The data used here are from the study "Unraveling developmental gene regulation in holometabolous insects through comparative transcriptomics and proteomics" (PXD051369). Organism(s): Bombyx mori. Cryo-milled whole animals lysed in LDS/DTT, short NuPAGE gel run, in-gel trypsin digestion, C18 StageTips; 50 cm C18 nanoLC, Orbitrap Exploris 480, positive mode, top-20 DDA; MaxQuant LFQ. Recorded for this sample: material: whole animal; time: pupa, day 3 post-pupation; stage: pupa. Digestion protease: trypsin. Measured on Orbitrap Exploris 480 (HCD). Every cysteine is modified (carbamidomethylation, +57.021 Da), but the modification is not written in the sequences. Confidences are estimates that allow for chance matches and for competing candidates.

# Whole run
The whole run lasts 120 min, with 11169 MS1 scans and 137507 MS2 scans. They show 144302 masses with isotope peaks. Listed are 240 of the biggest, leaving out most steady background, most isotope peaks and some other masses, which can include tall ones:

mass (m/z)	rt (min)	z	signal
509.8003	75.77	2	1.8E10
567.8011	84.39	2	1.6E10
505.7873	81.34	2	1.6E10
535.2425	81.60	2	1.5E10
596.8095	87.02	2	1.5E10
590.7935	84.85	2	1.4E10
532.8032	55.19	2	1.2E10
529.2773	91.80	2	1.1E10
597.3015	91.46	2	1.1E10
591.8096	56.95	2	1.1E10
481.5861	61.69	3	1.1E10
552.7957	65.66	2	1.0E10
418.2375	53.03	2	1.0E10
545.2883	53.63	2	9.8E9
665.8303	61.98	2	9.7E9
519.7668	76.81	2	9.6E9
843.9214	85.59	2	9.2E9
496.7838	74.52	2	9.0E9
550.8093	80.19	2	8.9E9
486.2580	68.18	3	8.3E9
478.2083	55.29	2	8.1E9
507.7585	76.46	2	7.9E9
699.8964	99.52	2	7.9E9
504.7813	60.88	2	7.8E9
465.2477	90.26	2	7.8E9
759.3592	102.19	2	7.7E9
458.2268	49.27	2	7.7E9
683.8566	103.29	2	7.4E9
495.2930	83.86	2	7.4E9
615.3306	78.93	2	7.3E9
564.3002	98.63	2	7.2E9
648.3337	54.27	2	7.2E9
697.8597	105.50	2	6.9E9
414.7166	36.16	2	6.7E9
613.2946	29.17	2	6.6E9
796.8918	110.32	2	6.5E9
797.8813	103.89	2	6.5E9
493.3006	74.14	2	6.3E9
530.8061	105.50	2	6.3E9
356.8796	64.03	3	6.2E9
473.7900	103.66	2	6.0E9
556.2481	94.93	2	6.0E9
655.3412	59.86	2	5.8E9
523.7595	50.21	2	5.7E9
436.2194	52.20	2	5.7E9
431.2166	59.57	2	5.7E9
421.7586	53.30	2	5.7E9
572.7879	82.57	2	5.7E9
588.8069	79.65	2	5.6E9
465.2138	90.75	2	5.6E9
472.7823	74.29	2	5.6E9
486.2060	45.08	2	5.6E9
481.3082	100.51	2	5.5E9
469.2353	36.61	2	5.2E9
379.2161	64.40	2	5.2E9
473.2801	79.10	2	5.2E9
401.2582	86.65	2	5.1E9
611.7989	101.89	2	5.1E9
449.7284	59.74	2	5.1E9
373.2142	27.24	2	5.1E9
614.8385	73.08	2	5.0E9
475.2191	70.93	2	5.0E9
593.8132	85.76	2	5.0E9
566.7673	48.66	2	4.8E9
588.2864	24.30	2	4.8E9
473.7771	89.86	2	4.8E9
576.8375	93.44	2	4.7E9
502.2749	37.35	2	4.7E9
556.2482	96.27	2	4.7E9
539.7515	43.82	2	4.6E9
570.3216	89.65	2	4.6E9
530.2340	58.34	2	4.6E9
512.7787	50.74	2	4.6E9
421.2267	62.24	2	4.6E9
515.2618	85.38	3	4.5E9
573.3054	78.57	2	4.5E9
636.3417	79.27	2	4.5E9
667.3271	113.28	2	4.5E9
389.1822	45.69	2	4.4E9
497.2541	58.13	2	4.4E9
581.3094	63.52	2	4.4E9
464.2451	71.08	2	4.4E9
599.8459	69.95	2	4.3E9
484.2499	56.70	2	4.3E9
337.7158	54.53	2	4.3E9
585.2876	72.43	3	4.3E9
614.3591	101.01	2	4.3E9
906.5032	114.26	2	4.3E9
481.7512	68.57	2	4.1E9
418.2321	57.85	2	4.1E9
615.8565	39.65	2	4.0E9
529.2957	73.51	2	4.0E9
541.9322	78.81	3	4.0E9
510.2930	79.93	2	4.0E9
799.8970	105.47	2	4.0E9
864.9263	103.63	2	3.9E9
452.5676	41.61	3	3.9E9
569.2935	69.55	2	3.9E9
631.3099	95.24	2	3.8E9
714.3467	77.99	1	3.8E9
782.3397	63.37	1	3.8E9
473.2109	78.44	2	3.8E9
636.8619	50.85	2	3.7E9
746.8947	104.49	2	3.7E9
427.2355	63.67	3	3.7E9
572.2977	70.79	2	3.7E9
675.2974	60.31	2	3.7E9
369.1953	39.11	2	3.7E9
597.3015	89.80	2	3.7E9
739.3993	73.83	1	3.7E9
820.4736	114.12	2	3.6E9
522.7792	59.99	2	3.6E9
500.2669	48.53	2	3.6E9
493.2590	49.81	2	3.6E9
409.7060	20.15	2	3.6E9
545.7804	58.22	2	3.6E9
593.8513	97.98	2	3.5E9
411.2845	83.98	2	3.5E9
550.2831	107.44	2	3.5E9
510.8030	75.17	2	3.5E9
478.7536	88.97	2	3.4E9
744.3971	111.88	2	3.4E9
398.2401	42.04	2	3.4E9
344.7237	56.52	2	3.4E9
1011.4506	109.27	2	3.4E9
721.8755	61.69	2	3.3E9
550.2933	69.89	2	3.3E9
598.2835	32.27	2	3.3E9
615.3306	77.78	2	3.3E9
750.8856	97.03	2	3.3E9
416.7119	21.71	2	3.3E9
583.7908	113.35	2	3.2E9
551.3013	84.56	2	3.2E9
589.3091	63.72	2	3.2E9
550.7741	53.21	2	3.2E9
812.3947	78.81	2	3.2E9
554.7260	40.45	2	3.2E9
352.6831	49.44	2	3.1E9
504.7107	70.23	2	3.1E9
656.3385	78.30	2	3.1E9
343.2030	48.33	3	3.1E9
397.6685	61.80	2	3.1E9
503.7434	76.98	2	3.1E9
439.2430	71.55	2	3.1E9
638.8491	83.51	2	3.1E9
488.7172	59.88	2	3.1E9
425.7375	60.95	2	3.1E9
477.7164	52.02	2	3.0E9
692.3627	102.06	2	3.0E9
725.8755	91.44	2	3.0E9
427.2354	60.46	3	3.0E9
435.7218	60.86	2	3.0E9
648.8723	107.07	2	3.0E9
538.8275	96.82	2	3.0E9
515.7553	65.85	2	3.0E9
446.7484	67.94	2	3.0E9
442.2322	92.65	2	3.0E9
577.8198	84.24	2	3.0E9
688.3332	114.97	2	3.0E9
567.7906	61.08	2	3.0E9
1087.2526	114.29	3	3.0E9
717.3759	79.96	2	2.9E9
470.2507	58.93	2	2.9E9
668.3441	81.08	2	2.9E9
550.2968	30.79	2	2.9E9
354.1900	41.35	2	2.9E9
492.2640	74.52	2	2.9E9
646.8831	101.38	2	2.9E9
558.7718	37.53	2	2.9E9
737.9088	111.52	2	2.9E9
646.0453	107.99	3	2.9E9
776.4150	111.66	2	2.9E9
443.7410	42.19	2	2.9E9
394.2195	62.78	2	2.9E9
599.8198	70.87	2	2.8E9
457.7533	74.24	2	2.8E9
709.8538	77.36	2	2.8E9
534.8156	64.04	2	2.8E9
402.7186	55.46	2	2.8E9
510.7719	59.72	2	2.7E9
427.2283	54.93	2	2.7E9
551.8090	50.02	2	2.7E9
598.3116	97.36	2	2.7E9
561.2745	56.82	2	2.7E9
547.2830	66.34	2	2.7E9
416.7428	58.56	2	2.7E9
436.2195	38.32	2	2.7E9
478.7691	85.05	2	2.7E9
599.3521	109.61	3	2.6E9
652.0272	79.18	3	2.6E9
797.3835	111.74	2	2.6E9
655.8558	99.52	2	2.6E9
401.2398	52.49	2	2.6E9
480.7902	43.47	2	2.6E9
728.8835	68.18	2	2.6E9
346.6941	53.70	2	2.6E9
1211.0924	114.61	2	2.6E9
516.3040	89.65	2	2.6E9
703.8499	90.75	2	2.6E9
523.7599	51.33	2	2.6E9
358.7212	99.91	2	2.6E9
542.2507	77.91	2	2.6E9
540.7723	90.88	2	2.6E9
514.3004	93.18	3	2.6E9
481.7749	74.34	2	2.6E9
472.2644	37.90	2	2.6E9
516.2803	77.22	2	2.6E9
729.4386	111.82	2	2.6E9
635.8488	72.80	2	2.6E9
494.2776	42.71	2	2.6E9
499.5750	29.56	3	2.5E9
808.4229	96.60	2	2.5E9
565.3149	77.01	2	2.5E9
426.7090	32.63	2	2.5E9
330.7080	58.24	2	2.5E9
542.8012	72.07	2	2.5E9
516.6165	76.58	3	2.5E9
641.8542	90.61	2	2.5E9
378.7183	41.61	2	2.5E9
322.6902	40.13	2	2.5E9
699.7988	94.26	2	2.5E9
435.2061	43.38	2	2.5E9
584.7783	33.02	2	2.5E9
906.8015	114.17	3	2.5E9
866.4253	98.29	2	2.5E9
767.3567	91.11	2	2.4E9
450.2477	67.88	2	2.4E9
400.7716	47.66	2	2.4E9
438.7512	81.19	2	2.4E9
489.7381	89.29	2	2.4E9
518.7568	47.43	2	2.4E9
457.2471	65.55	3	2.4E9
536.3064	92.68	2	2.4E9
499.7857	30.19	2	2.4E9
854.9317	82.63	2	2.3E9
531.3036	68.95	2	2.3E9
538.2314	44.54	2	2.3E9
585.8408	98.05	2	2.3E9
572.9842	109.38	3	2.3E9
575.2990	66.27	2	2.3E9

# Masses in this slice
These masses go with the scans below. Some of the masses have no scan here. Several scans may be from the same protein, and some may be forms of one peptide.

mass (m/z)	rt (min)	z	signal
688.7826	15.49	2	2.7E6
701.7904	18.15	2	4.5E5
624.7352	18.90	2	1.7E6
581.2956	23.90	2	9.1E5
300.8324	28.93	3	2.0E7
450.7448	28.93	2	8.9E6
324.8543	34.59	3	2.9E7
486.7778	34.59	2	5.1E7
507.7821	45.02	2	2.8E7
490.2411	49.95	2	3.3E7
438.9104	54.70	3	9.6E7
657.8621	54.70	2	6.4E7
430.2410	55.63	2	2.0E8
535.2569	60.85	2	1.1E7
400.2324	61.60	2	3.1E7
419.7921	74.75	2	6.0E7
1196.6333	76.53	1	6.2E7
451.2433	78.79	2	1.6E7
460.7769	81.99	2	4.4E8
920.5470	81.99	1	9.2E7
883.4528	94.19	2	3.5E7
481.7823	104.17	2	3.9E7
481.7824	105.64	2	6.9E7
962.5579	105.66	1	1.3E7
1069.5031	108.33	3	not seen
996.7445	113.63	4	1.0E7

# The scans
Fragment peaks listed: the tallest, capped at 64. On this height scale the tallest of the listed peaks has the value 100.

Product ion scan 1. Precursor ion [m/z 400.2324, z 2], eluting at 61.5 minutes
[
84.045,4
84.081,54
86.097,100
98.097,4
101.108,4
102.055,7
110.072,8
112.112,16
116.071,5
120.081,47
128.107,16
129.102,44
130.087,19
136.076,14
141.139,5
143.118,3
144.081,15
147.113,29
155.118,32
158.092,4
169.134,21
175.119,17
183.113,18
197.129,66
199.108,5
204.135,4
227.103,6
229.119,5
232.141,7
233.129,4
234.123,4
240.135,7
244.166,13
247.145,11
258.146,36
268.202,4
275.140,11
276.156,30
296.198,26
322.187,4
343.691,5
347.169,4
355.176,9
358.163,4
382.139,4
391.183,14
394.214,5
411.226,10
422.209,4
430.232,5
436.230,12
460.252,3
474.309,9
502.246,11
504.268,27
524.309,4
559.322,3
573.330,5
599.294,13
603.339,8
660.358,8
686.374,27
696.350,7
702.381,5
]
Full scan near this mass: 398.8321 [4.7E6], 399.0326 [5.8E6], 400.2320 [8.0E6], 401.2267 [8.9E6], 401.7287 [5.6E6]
What it could be:
1) [+26.0157]-IGVLDEK, 85%
Peak assignments: y1+ at 147.11, y2+ at 276.16, y3+ at 391.18, y4+ at 504.27, y5+ at 603.34, y6+ at 660.36, b2+ at 197.13, b3+ at 296.20, b5+ at 524.31, y1-H2O+ at 129.10, y1-NH3+ at 130.09, y2-H2O+ at 258.15, a1+ at 112.11, a2+ at 169.13, a3+ at 268.20, LD internal at 229.12, LDE internal at 358.16, Imm-E-H2O at 84.05, Imm-K-NH3 at 84.08, Imm-L/I at 86.10, Imm-K at 101.11, Imm-E at 102.06

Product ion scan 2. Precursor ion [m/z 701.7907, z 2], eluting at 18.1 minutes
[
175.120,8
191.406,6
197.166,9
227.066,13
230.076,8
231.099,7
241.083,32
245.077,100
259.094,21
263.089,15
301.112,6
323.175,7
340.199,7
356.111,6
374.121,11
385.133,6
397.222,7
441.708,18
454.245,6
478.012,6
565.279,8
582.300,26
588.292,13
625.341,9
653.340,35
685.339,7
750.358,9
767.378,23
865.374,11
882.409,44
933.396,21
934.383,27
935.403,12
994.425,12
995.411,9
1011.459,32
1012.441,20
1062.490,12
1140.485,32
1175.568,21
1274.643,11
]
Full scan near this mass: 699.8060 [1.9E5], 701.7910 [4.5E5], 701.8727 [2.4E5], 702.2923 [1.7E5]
What it could be:
1) [+26.0157]-KGQGGGAANDEEED, 80%
Peak assignments: y2+ at 263.09, b3+ at 340.20, b4+ at 397.22, b5+ at 454.25, b7+ at 582.30, b8+ at 653.34, b9+ at 767.38, b10+ at 882.41, b10++ at 441.71, b11+ at 1011.46, b12+ at 1140.49, y2-H2O+ at 245.08, y3-H2O+ at 374.12, b3-NH3+ at 323.18, b7-NH3+ at 565.28, b9-NH3+ at 750.36, b10-NH3+ at 865.37, b11-NH3+ at 994.43, a8+ at 625.34, ND internal at 230.08, EE-CO internal at 231.10, EE-H2O internal at 241.08, EE internal at 259.09

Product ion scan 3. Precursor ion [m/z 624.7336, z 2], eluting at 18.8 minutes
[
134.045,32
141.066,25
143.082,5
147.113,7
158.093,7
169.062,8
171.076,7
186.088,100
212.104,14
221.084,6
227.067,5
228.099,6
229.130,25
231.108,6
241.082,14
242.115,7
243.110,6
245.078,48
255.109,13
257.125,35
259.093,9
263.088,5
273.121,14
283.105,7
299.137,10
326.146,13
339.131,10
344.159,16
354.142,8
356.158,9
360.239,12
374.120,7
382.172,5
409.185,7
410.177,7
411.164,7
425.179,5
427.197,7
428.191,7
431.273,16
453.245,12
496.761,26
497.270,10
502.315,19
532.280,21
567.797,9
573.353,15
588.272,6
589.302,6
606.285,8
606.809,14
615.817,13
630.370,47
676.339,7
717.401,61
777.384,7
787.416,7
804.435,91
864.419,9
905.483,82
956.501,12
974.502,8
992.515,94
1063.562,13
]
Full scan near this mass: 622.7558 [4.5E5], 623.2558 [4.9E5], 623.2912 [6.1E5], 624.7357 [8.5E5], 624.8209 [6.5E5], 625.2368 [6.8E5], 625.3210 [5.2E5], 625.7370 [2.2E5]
What it could be:
1) GQGGGAANDEEED, 85%
Peak assignments: y1+ at 134.05, y2+ at 263.09, b2+ at 186.09, b3+ at 243.11, b6+ at 428.19, y2-H2O+ at 245.08, y3-H2O+ at 374.12, b2-NH3+ at 169.06, b4-NH3+ at 283.11, b6-H2O+ at 410.18, b6-NH3+ at 411.16, a2+ at 158.09, AAN internal at 257.13

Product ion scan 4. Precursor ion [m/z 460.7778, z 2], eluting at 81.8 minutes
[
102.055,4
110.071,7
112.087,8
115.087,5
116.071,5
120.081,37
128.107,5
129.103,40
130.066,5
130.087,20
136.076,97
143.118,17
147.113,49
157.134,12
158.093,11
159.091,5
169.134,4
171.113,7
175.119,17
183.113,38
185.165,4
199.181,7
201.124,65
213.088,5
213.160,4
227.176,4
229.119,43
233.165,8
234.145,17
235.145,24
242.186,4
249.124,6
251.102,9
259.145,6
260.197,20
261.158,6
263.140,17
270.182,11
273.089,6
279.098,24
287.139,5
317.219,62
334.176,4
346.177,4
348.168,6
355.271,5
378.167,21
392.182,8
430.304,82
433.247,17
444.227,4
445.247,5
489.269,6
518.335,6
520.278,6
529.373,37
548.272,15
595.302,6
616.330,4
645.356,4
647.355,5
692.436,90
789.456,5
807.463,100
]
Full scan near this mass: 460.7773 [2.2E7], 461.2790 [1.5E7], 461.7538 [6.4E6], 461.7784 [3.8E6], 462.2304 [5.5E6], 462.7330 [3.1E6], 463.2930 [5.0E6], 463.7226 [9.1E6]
What it could be:
1) LDYVLGLK, 99%
Peak assignments: y1+ at 147.11, y2+ at 260.20, y3+ at 317.22, y4+ at 430.30, y5+ at 529.37, y6+ at 692.44, y7+ at 807.46, b2+ at 229.12, b3+ at 392.18, y1-H2O+ at 129.10, y1-NH3+ at 130.09, y2-H2O+ at 242.19, y7-H2O+ at 789.46, a2+ at 201.12, LG-CO internal at 143.12, LG internal at 171.11, VL-CO internal at 185.17, VL internal at 213.16, YV-CO internal at 235.15, DY-CO internal at 251.10, YV internal at 263.14, VLG internal at 270.18, DY internal at 279.10, DYV internal at 378.17, YVLG internal at 433.25, Imm-Y at 136.08

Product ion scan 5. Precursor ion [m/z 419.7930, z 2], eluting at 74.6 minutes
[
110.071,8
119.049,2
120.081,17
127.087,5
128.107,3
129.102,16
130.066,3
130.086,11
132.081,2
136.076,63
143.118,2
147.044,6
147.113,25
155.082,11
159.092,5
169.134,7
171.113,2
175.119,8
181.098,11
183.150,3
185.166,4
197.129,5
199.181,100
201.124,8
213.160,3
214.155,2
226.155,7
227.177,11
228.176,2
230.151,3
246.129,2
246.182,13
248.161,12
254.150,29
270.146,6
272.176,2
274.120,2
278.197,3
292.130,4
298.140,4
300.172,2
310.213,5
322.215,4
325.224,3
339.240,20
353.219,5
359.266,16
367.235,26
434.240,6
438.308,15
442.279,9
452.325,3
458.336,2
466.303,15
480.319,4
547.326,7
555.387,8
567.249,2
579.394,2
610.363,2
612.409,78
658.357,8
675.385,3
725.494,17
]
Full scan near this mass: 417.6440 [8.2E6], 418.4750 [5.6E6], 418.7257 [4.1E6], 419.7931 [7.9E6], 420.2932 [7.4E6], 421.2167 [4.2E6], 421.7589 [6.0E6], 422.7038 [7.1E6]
What it could be:
1) LGLPVLVK, 90%
2) LIGPVLVK, 5%
Peak assignments (top candidate): y1+ at 147.11, y2+ at 246.18, y3+ at 359.27, y4+ at 458.34, y5+ at 555.39, y5++ at 278.20, y7+ at 725.49, b2+ at 171.11, b5+ at 480.32, y1-H2O+ at 129.10, y1-NH3+ at 130.09, a2+ at 143.12, a5+ at 452.33

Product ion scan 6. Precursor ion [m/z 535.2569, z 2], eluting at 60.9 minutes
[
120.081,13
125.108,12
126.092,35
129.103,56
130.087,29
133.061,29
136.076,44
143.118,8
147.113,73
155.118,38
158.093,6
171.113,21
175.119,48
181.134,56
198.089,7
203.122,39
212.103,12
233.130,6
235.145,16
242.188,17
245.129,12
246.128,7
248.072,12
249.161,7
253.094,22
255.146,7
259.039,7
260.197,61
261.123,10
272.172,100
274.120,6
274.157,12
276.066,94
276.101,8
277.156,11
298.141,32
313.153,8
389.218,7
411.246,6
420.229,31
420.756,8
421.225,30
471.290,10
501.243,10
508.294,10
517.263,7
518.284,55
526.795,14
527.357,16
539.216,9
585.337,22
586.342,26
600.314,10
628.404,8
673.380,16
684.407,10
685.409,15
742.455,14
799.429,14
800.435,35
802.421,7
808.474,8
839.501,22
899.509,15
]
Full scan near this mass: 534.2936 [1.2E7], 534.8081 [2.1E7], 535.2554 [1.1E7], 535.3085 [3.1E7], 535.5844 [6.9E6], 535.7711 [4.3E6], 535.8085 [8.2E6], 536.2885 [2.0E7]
What it could be: unknown

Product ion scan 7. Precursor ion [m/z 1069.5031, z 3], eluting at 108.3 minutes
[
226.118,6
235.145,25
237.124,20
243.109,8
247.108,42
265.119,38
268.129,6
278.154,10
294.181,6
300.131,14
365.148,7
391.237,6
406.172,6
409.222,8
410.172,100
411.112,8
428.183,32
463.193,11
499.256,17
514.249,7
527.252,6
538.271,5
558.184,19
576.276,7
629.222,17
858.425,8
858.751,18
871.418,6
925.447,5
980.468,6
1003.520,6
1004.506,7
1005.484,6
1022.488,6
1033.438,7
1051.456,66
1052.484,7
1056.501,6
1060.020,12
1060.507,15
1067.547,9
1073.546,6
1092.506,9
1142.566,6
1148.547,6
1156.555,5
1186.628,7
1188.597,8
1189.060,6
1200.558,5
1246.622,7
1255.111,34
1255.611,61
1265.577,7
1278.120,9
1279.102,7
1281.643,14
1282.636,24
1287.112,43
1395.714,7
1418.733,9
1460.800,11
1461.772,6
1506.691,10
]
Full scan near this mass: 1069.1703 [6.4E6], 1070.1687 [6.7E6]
What it could be: none found

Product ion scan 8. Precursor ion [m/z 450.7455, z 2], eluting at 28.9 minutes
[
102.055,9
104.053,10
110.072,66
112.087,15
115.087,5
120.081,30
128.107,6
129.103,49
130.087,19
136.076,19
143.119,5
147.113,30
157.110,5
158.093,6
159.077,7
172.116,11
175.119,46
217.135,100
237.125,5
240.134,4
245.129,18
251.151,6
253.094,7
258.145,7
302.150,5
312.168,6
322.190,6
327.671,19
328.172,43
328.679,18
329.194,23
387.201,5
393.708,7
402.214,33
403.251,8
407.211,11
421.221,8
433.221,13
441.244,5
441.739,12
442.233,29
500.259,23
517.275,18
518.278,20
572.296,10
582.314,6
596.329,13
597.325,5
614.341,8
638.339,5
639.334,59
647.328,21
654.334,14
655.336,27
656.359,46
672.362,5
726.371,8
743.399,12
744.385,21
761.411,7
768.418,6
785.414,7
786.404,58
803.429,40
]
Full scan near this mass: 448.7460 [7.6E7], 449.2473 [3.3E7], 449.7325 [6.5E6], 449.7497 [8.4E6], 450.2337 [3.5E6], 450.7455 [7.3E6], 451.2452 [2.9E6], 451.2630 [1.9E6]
What it could be:
1) PFGGGRPGR, 98%
Peak assignments: y1+ at 175.12, y3+ at 329.19, y7+ at 656.36, y8+ at 803.43, y8++ at 402.21, b2+ at 245.13, b3+ at 302.15, b6+ at 572.30, b8+ at 726.37, y1-H2O+ at 157.11, y1-NH3+ at 158.09, y3-NH3+ at 312.17, y6-NH3+ at 582.31, y7-NH3+ at 639.33, y8-NH3+ at 786.40, y8-NH3++ at 393.71, a2+ at 217.14, p-H2O++ at 441.74, p-NH3++ at 442.23, GGGR internal at 328.17, Imm-R-NH3 at 112.09, Imm-F at 120.08

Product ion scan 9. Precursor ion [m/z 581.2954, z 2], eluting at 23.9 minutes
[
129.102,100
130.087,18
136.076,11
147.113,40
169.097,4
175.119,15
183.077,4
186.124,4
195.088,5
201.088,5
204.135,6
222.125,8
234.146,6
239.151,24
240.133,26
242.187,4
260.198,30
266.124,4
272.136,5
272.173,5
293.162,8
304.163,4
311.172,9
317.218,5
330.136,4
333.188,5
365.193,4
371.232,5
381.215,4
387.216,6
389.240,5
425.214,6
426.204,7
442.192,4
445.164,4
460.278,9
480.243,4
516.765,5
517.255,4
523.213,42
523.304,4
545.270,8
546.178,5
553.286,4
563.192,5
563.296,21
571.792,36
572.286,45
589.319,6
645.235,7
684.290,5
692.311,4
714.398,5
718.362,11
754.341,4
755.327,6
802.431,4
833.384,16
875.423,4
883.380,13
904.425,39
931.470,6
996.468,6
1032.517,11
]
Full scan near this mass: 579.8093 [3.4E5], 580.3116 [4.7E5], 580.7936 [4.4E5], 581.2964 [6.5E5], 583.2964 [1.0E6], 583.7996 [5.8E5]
What it could be:
1) QKADEEAELK selected as M+1, 99%
Peak assignments: y1+ at 147.11, y2+ at 260.20, y3+ at 389.24, y4+ at 460.28, y5+ at 589.32, y6+ at 718.36, y7+ at 833.38, y8+ at 904.43, y9+ at 1032.52, y9++ at 516.77, y1-H2O+ at 129.10, y1-NH3+ at 130.09, y2-H2O+ at 242.19, y3-H2O+ at 371.23, b2-H2O+ at 239.15, b2-NH3+ at 240.13, b3-NH3+ at 311.17, b4-H2O+ at 425.21, b6-NH3+ at 684.29, b7-H2O+ at 754.34, b7-NH3+ at 755.33, b8-H2O+ at 883.38, b8-H2O++ at 442.19, b9-H2O+ at 996.47, p-H2O++ at 571.79, p-NH3++ at 572.29, EA-H2O internal at 183.08, EA internal at 201.09

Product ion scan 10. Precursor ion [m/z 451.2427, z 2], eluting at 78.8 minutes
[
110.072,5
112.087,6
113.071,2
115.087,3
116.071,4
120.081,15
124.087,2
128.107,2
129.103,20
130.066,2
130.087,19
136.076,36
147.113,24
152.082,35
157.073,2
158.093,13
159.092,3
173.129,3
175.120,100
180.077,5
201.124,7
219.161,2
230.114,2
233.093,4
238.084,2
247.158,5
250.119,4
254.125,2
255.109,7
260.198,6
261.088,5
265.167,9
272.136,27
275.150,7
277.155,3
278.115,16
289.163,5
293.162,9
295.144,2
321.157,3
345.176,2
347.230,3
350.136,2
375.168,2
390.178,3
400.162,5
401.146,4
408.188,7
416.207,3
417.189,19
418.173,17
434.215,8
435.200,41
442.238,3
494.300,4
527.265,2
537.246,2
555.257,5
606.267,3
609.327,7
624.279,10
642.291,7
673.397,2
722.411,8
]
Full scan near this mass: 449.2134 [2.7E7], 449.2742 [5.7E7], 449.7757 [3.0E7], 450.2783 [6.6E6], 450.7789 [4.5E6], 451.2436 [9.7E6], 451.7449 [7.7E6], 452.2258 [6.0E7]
What it could be:
1) [+42.0106]-HIDFSLK, 90%
Peak assignments: y1+ at 147.11, y2+ at 260.20, y3+ at 347.23, y4+ at 494.30, y5+ at 609.33, y6+ at 722.41, b1+ at 180.08, b2+ at 293.16, b3+ at 408.19, b4+ at 555.26, b5+ at 642.29, y1-H2O+ at 129.10, y1-NH3+ at 130.09, b2-H2O+ at 275.15, b3-H2O+ at 390.18, b4-H2O+ at 537.25, b5-H2O+ at 624.28, a1+ at 152.08, a2+ at 265.17, a4+ at 527.27, p-H2O++ at 442.24, DFS internal at 350.14, Imm-H at 110.07, Imm-F at 120.08

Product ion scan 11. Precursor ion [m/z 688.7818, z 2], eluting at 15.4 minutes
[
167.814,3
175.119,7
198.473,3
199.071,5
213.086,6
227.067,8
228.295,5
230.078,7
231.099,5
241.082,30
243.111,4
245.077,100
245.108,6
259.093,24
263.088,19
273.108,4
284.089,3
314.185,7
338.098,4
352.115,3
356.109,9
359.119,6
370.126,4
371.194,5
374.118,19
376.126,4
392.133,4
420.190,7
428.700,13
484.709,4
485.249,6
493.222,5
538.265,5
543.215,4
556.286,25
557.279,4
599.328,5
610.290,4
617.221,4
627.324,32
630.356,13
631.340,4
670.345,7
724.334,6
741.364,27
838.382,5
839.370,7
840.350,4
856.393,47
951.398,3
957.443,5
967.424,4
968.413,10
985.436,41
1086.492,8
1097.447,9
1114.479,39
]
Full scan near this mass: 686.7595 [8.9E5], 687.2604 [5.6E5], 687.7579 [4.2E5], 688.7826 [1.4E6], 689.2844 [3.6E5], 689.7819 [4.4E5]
Relative to scan 3, this peptide measures about 128.10 Da heavier. Recurring here: that scan's y2+. Moved by the same mass: that scan's b2+ to 314.19 (b3+ here), b6+ to 556.29 (b7+ here).
What it could be:
1) KGQGGGAANDEEED, 99%
Peak assignments: y2+ at 263.09, y3+ at 392.13, b3+ at 314.19, b6+ at 485.25, b7+ at 556.29, b8+ at 627.32, b9+ at 741.36, b10+ at 856.39, b10++ at 428.70, b11+ at 985.44, b11++ at 493.22, b12+ at 1114.48, y2-H2O+ at 245.08, y3-H2O+ at 374.12, b9-NH3+ at 724.33, b10-H2O+ at 838.38, b10-NH3+ at 839.37, b10-NH3++ at 420.19, b11-H2O+ at 967.42, b11-NH3+ at 968.41, b11-NH3++ at 484.71, b12-NH3+ at 1097.45, a8+ at 599.33, a11+ at 957.44, a12+ at 1086.49, ND internal at 230.08, EE-CO internal at 231.10, EE-H2O internal at 241.08, GQG internal at 243.11, EE internal at 259.09, NDE internal at 359.12

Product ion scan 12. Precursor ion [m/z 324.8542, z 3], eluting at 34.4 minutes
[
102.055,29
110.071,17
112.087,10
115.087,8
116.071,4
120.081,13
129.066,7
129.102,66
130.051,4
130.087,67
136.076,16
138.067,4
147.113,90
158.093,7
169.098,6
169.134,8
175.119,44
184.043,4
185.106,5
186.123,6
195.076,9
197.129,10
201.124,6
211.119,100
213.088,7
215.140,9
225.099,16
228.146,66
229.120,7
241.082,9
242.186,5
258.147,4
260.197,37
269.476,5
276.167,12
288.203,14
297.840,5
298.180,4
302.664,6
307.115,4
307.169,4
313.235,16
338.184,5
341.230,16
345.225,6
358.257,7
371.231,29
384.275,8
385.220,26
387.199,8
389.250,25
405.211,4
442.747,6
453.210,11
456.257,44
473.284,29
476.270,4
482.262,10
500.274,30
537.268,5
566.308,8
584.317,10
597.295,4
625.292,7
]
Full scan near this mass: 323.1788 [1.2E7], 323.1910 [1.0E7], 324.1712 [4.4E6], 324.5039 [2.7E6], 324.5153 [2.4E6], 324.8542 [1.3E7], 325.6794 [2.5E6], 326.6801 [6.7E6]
What it could be:
1) ARLDQELK, 99%
Peak assignments: y1+ at 147.11, y2+ at 260.20, b2+ at 228.15, b3+ at 341.23, b4+ at 456.26, b5+ at 584.32, y1-H2O+ at 129.10, y1-NH3+ at 130.09, y2-H2O+ at 242.19, y3-H2O+ at 371.23, y4-NH3+ at 500.27, y7-NH3++ at 442.75, b2-NH3+ at 211.12, b5-H2O+ at 566.31, b7-NH3++ at 405.21, a3+ at 313.24, LD-CO internal at 201.12, LD internal at 229.12, RLD internal at 385.22, Imm-E at 102.06, Imm-R-NH3 at 112.09

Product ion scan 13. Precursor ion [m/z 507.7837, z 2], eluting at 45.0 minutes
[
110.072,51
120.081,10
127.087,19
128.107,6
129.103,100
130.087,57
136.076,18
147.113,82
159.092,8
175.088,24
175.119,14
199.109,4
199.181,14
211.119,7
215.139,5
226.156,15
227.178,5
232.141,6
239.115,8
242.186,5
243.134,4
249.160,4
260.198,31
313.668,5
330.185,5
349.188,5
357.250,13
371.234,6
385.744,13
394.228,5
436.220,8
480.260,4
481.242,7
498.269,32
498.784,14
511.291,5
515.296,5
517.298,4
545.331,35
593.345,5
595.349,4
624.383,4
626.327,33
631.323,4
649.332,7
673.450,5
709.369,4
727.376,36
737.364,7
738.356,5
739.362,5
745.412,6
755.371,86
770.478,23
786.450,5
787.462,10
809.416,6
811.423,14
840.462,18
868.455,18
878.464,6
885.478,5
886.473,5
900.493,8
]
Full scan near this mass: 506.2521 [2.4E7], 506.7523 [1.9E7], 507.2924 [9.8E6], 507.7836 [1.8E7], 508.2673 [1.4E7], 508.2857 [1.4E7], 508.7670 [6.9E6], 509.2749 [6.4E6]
Against scan 12, the neutral mass is about 42.01 Da heavier. Shared peaks include that scan's y1+ and y2+. Shifted by that mass: that scan's b4+ to 498.27, b5+ to 626.33.
What it could be:
1) [+42.0106]-ARLDQELK, 80%
Peak assignments: y1+ at 147.11, y2+ at 260.20, y4+ at 517.30, y6+ at 745.41, b4+ at 498.27, b5+ at 626.33, b5++ at 313.67, b6+ at 755.37, b7+ at 868.46, y1-H2O+ at 129.10, y1-NH3+ at 130.09, y2-H2O+ at 242.19, y3-H2O+ at 371.23, b4-H2O+ at 480.26, b4-NH3+ at 481.24, b6-H2O+ at 737.36, a6+ at 727.38, a7+ at 840.46

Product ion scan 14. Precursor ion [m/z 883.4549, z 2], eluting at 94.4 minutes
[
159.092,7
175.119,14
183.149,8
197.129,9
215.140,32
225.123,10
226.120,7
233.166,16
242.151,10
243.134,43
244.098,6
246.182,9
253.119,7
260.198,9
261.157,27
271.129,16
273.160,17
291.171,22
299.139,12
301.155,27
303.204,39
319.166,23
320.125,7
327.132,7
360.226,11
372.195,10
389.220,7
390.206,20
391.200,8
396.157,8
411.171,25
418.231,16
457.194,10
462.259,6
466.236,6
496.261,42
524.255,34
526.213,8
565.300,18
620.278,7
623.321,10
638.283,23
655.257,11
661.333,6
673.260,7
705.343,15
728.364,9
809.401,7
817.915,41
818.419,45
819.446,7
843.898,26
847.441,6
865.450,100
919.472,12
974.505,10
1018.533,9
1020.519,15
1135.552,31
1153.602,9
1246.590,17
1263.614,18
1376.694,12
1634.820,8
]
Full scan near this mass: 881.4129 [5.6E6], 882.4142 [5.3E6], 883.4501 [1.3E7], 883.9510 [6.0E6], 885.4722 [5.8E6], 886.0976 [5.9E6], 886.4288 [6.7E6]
What it could be:
1) ELFLQDTTLNESDLK, 90%
Peak assignments: y2+ at 260.20, y4+ at 462.26, y6+ at 705.34, y7+ at 818.42, y8+ at 919.47, y9+ at 1020.52, y10+ at 1135.55, y11+ at 1263.61, y12+ at 1376.69, b2+ at 243.13, b3+ at 390.21, y11-NH3+ at 1246.59, b2-H2O+ at 225.12, b3-H2O+ at 372.20, b6-H2O+ at 728.36, a2+ at 215.14, FLQ internal at 389.22

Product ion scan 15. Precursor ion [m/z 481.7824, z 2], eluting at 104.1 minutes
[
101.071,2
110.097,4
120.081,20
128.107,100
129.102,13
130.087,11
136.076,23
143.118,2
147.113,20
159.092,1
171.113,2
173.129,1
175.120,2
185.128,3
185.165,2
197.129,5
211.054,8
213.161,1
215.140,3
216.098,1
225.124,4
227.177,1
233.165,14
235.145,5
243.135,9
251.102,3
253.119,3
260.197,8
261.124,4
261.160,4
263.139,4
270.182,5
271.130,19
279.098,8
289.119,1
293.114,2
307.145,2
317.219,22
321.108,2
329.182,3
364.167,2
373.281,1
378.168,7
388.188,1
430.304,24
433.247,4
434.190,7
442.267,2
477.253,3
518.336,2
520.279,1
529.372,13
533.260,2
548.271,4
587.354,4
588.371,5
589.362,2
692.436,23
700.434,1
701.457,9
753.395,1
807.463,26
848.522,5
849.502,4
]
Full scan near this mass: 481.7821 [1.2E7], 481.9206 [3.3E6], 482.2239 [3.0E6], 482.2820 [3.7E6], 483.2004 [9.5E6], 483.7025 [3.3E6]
Compared with scan 4, the neutral mass is about 42.01 Da heavier. Shared peaks include that scan's y1+, y2+, y3+, y4+, y5+, y6+ and y7+. Moved by the same mass: that scan's b2+ to 271.13, b3+ to 434.19.
What it could be:
1) [+42.0106]-LDYVLGLK, 85%
Peak assignments: y1+ at 147.11, y2+ at 260.20, y3+ at 317.22, y4+ at 430.30, y5+ at 529.37, y6+ at 692.44, y7+ at 807.46, b2+ at 271.13, b3+ at 434.19, b4+ at 533.26, y1-H2O+ at 129.10, y1-NH3+ at 130.09, b2-H2O+ at 253.12, a1+ at 128.11, a2+ at 243.14, LG-CO internal at 143.12, LG internal at 171.11, VL-CO internal at 185.17, VL internal at 213.16, YV-CO internal at 235.15, DY-CO internal at 251.10, YV internal at 263.14, VLG internal at 270.18, DY internal at 279.10, DYV internal at 378.17, YVLG internal at 433.25, Imm-Y at 136.08

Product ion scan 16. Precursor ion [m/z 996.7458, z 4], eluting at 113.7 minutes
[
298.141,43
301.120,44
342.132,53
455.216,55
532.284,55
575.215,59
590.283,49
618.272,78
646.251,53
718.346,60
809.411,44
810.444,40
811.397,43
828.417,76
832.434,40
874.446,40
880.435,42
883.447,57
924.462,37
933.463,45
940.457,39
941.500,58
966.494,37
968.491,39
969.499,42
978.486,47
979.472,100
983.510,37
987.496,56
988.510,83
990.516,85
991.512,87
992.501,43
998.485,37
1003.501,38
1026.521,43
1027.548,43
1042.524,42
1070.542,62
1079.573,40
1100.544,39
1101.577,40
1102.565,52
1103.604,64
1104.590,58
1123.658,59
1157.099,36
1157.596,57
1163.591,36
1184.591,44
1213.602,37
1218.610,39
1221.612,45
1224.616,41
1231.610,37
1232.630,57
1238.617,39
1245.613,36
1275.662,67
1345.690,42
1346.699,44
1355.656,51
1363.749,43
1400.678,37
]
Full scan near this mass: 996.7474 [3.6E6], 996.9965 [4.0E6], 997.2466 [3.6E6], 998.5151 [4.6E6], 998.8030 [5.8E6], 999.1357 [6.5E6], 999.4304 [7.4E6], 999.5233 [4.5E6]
What it could be:
1) YPDELPIIEIDNEENFDNIVDKEELLTHLAEQGK selected as M+1, 85%
Peak assignments: y8+ at 883.45, y18++ at 1026.52, y20++ at 1157.10, y21++ at 1221.61, y24++ at 1400.68, b5+ at 618.27, b7+ at 828.42, b8+ at 941.50, b9+ at 1070.54, a5+ at 590.28, y20++ iso1 at 1157.60

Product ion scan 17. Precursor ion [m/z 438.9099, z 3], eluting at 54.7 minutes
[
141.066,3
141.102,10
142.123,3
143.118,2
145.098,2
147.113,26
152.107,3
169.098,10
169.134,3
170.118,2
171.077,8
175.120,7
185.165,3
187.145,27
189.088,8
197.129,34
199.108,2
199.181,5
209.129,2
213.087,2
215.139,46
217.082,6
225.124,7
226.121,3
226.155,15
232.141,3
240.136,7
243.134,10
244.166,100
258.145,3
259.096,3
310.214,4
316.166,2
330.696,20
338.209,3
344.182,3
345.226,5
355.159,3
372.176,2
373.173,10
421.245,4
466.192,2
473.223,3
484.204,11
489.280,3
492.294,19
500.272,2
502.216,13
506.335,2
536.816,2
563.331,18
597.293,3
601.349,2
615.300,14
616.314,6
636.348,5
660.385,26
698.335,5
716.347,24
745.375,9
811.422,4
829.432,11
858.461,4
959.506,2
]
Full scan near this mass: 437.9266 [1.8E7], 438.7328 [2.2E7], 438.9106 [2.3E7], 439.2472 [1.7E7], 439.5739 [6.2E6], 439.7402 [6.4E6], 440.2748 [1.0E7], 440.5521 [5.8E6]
What it could be:
1) ELLTLEEKDPK, 99%
Peak assignments: y1+ at 147.11, y2+ at 244.17, y6+ at 745.38, y7+ at 858.46, y8+ at 959.51, b2+ at 243.13, y2-H2O+ at 226.16, b2-H2O+ at 225.12, b3-H2O+ at 338.21, a2+ at 215.14, TLE internal at 344.18, LEE internal at 372.18, EKD internal at 373.17, TLEE internal at 473.22, LEEK internal at 500.27, EEKD internal at 502.22
Probably co-isolated: TDPAFLGR (2+), giving y1+ at 175.12, b2+ at 217.08, y2+ at 232.14, y3+ at 345.23, y4+ at 492.29, y5+ at 563.33, y6+ at 660.39

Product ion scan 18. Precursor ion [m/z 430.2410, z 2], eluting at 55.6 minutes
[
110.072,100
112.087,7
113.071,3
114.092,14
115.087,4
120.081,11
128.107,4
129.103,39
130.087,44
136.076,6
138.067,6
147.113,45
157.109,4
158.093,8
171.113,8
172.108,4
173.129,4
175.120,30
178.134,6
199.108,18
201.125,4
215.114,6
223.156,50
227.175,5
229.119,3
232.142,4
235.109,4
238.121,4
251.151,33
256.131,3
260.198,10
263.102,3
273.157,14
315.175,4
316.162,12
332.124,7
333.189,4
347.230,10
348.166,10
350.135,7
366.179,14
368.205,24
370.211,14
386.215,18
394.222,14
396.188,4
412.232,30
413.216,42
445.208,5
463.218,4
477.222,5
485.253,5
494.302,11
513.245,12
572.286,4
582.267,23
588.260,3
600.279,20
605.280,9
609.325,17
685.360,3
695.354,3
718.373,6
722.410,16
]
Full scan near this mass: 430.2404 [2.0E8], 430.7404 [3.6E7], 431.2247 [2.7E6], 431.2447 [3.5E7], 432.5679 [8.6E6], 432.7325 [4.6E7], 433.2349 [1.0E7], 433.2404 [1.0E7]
Compared with scan 10, this peptide measures about 42.00 Da lighter. Recurring here: scan 10's y1+, y2+, y3+, y4+, y5+ and y6+. Shifted by that mass: scan 10's b2+ to 251.15, b3+ to 366.18, b4+ to 513.25, b5+ to 600.28.
What it could be:
1) HIDFSLK, 90%
Peak assignments: y1+ at 147.11, y2+ at 260.20, y3+ at 347.23, y4+ at 494.30, y5+ at 609.33, y6+ at 722.41, b2+ at 251.15, b3+ at 366.18, b4+ at 513.25, b5+ at 600.28, y1-H2O+ at 129.10, y1-NH3+ at 130.09, b3-H2O+ at 348.17, b5-H2O+ at 582.27, b6-H2O+ at 695.35, a2+ at 223.16, a4+ at 485.25, a5+ at 572.29, SL-CO internal at 173.13, SL internal at 201.13, ID internal at 229.12, FS internal at 235.11, DF internal at 263.10, DFS-H2O internal at 332.12, DFS internal at 350.14, IDFS internal at 463.22, Imm-H at 110.07, Imm-F at 120.08

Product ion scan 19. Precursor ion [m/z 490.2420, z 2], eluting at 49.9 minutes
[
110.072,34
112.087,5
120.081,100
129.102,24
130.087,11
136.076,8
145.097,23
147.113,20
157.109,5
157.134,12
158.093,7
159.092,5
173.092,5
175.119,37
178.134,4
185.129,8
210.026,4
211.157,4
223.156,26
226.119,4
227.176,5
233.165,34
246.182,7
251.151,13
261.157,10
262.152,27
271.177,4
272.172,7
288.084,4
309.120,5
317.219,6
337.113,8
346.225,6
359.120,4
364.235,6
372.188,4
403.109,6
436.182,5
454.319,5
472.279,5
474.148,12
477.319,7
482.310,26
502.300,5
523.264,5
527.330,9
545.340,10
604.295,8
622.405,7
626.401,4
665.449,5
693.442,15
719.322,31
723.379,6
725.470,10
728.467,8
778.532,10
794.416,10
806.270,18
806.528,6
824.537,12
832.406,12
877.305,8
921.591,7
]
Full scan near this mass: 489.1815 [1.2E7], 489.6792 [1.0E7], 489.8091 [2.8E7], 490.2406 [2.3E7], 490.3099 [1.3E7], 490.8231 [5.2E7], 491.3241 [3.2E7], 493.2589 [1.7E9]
What it could be:
1) FLDDGDAVK, 99%
Peak assignments: y1+ at 147.11, y2+ at 246.18, y3+ at 317.22, y6+ at 604.30, y7+ at 719.32, y8+ at 832.41, b2+ at 261.16, y1-H2O+ at 129.10, y1-NH3+ at 130.09, a2+ at 233.17, DDG internal at 288.08, DGDA internal at 359.12, DDGD internal at 403.11, Imm-F at 120.08
Probably co-isolated: RVVVPAALR (2+), giving y1+ at 175.12, y5+ at 527.33, b6+ at 622.41, y6+ at 626.40, b7+ at 693.44, y7+ at 725.47, b8+ at 806.53, y8+ at 824.54

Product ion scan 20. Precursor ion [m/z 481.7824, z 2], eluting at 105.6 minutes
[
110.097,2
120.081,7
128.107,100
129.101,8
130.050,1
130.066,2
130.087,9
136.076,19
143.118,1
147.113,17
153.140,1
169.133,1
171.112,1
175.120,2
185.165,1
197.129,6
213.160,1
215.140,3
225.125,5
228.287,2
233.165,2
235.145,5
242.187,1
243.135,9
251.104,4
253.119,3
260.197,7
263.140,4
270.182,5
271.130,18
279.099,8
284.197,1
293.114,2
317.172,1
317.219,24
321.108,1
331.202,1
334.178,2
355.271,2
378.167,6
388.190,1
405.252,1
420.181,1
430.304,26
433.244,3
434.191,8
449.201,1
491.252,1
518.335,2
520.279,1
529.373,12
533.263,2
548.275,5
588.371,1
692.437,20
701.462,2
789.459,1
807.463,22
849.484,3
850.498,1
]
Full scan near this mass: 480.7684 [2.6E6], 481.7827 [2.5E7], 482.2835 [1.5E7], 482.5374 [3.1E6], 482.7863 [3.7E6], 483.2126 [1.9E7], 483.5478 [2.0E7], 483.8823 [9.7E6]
The same precursor as scan 15. Shared peaks include scan 15's b4+, y1+, y2+, y3+, y4+, y5+, y6+ and y7+.
What it could be:
1) [+42.0106]-LDYVLGLK, 85%
Peak assignments: y1+ at 147.11, y2+ at 260.20, y3+ at 317.22, y4+ at 430.30, y5+ at 529.37, y6+ at 692.44, y7+ at 807.46, b2+ at 271.13, b3+ at 434.19, b4+ at 533.26, y1-H2O+ at 129.10, y1-NH3+ at 130.09, y2-H2O+ at 242.19, y7-H2O+ at 789.46, b2-H2O+ at 253.12, a1+ at 128.11, a2+ at 243.14, LG-CO internal at 143.12, LG internal at 171.11, VL-CO internal at 185.17, VL internal at 213.16, YV-CO internal at 235.15, DY-CO internal at 251.10, YV internal at 263.14, VLG internal at 270.18, DY internal at 279.10, LGL internal at 284.20, DYV internal at 378.17, YVLG internal at 433.24, DYVL internal at 491.25, Imm-Y at 136.08

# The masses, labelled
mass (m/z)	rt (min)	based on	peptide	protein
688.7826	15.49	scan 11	KGQGGGAANDEEED	RpS9
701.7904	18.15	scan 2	[+26.0157]-KGQGGGAANDEEED (uncertain)	RpS9, if the peptide is right
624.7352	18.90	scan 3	GQGGGAANDEEED	RpS9
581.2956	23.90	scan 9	QKADEEAELK selected as M+1	RWD domain-containing protein (A0A8R2APD0)
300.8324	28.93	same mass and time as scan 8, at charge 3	PFGGGRPGR	RpS9
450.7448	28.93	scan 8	PFGGGRPGR	RpS9
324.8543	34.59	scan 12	ARLDQELK	RpS9
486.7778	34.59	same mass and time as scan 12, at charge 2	ARLDQELK	RpS9
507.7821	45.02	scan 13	[+42.0106]-ARLDQELK (uncertain)	RpS9, if the peptide is right
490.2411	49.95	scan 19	FLDDGDAVK	RWD domain-containing protein (A0A8R2APD0)
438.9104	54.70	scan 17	ELLTLEEKDPK	RpS9
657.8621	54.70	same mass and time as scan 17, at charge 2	ELLTLEEKDPK	RpS9
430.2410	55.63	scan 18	HIDFSLK	RpS9
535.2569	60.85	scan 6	not assigned	-
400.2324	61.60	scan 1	[+26.0157]-IGVLDEK	RpS9
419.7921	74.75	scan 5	LGLPVLVK	-
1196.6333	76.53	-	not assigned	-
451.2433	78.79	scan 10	[+42.0106]-HIDFSLK	RpS9
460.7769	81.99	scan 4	LDYVLGLK	RpS9
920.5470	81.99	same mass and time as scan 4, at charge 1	LDYVLGLK	RpS9
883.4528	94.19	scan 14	ELFLQDTTLNESDLK	RWD domain-containing protein (A0A8R2APD0)
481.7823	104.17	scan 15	[+42.0106]-LDYVLGLK	RpS9
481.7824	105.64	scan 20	[+42.0106]-LDYVLGLK	RpS9
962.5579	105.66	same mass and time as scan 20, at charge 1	[+42.0106]-LDYVLGLK	RpS9
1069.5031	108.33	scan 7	not assigned	-
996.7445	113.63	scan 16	YPDELPIIEIDNEENFDNIVDKEELLTHLAEQGK selected as M+1	RWD domain-containing protein (A0A8R2APD0)

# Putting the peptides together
- Scans 1, 3, 4, 8, 10, 11, 12, 15, 17, 18 and 20: 8 peptides of Small ribosomal subunit protein uS4 (RpS9, Q5UAN5). These scans cover residues 24-31, 60-70, 85-91, 95-102, 157-163, 165-173 and 181-194 of its 194 residues. Scans 2 and 13 may belong here too.
- Scans 9, 14, 16 and 19: 4 peptides of RWD domain-containing protein (101745778, A0A8R2APD0). These scans cover residues 60-93, 131-140 and 183-206 of its 238 residues.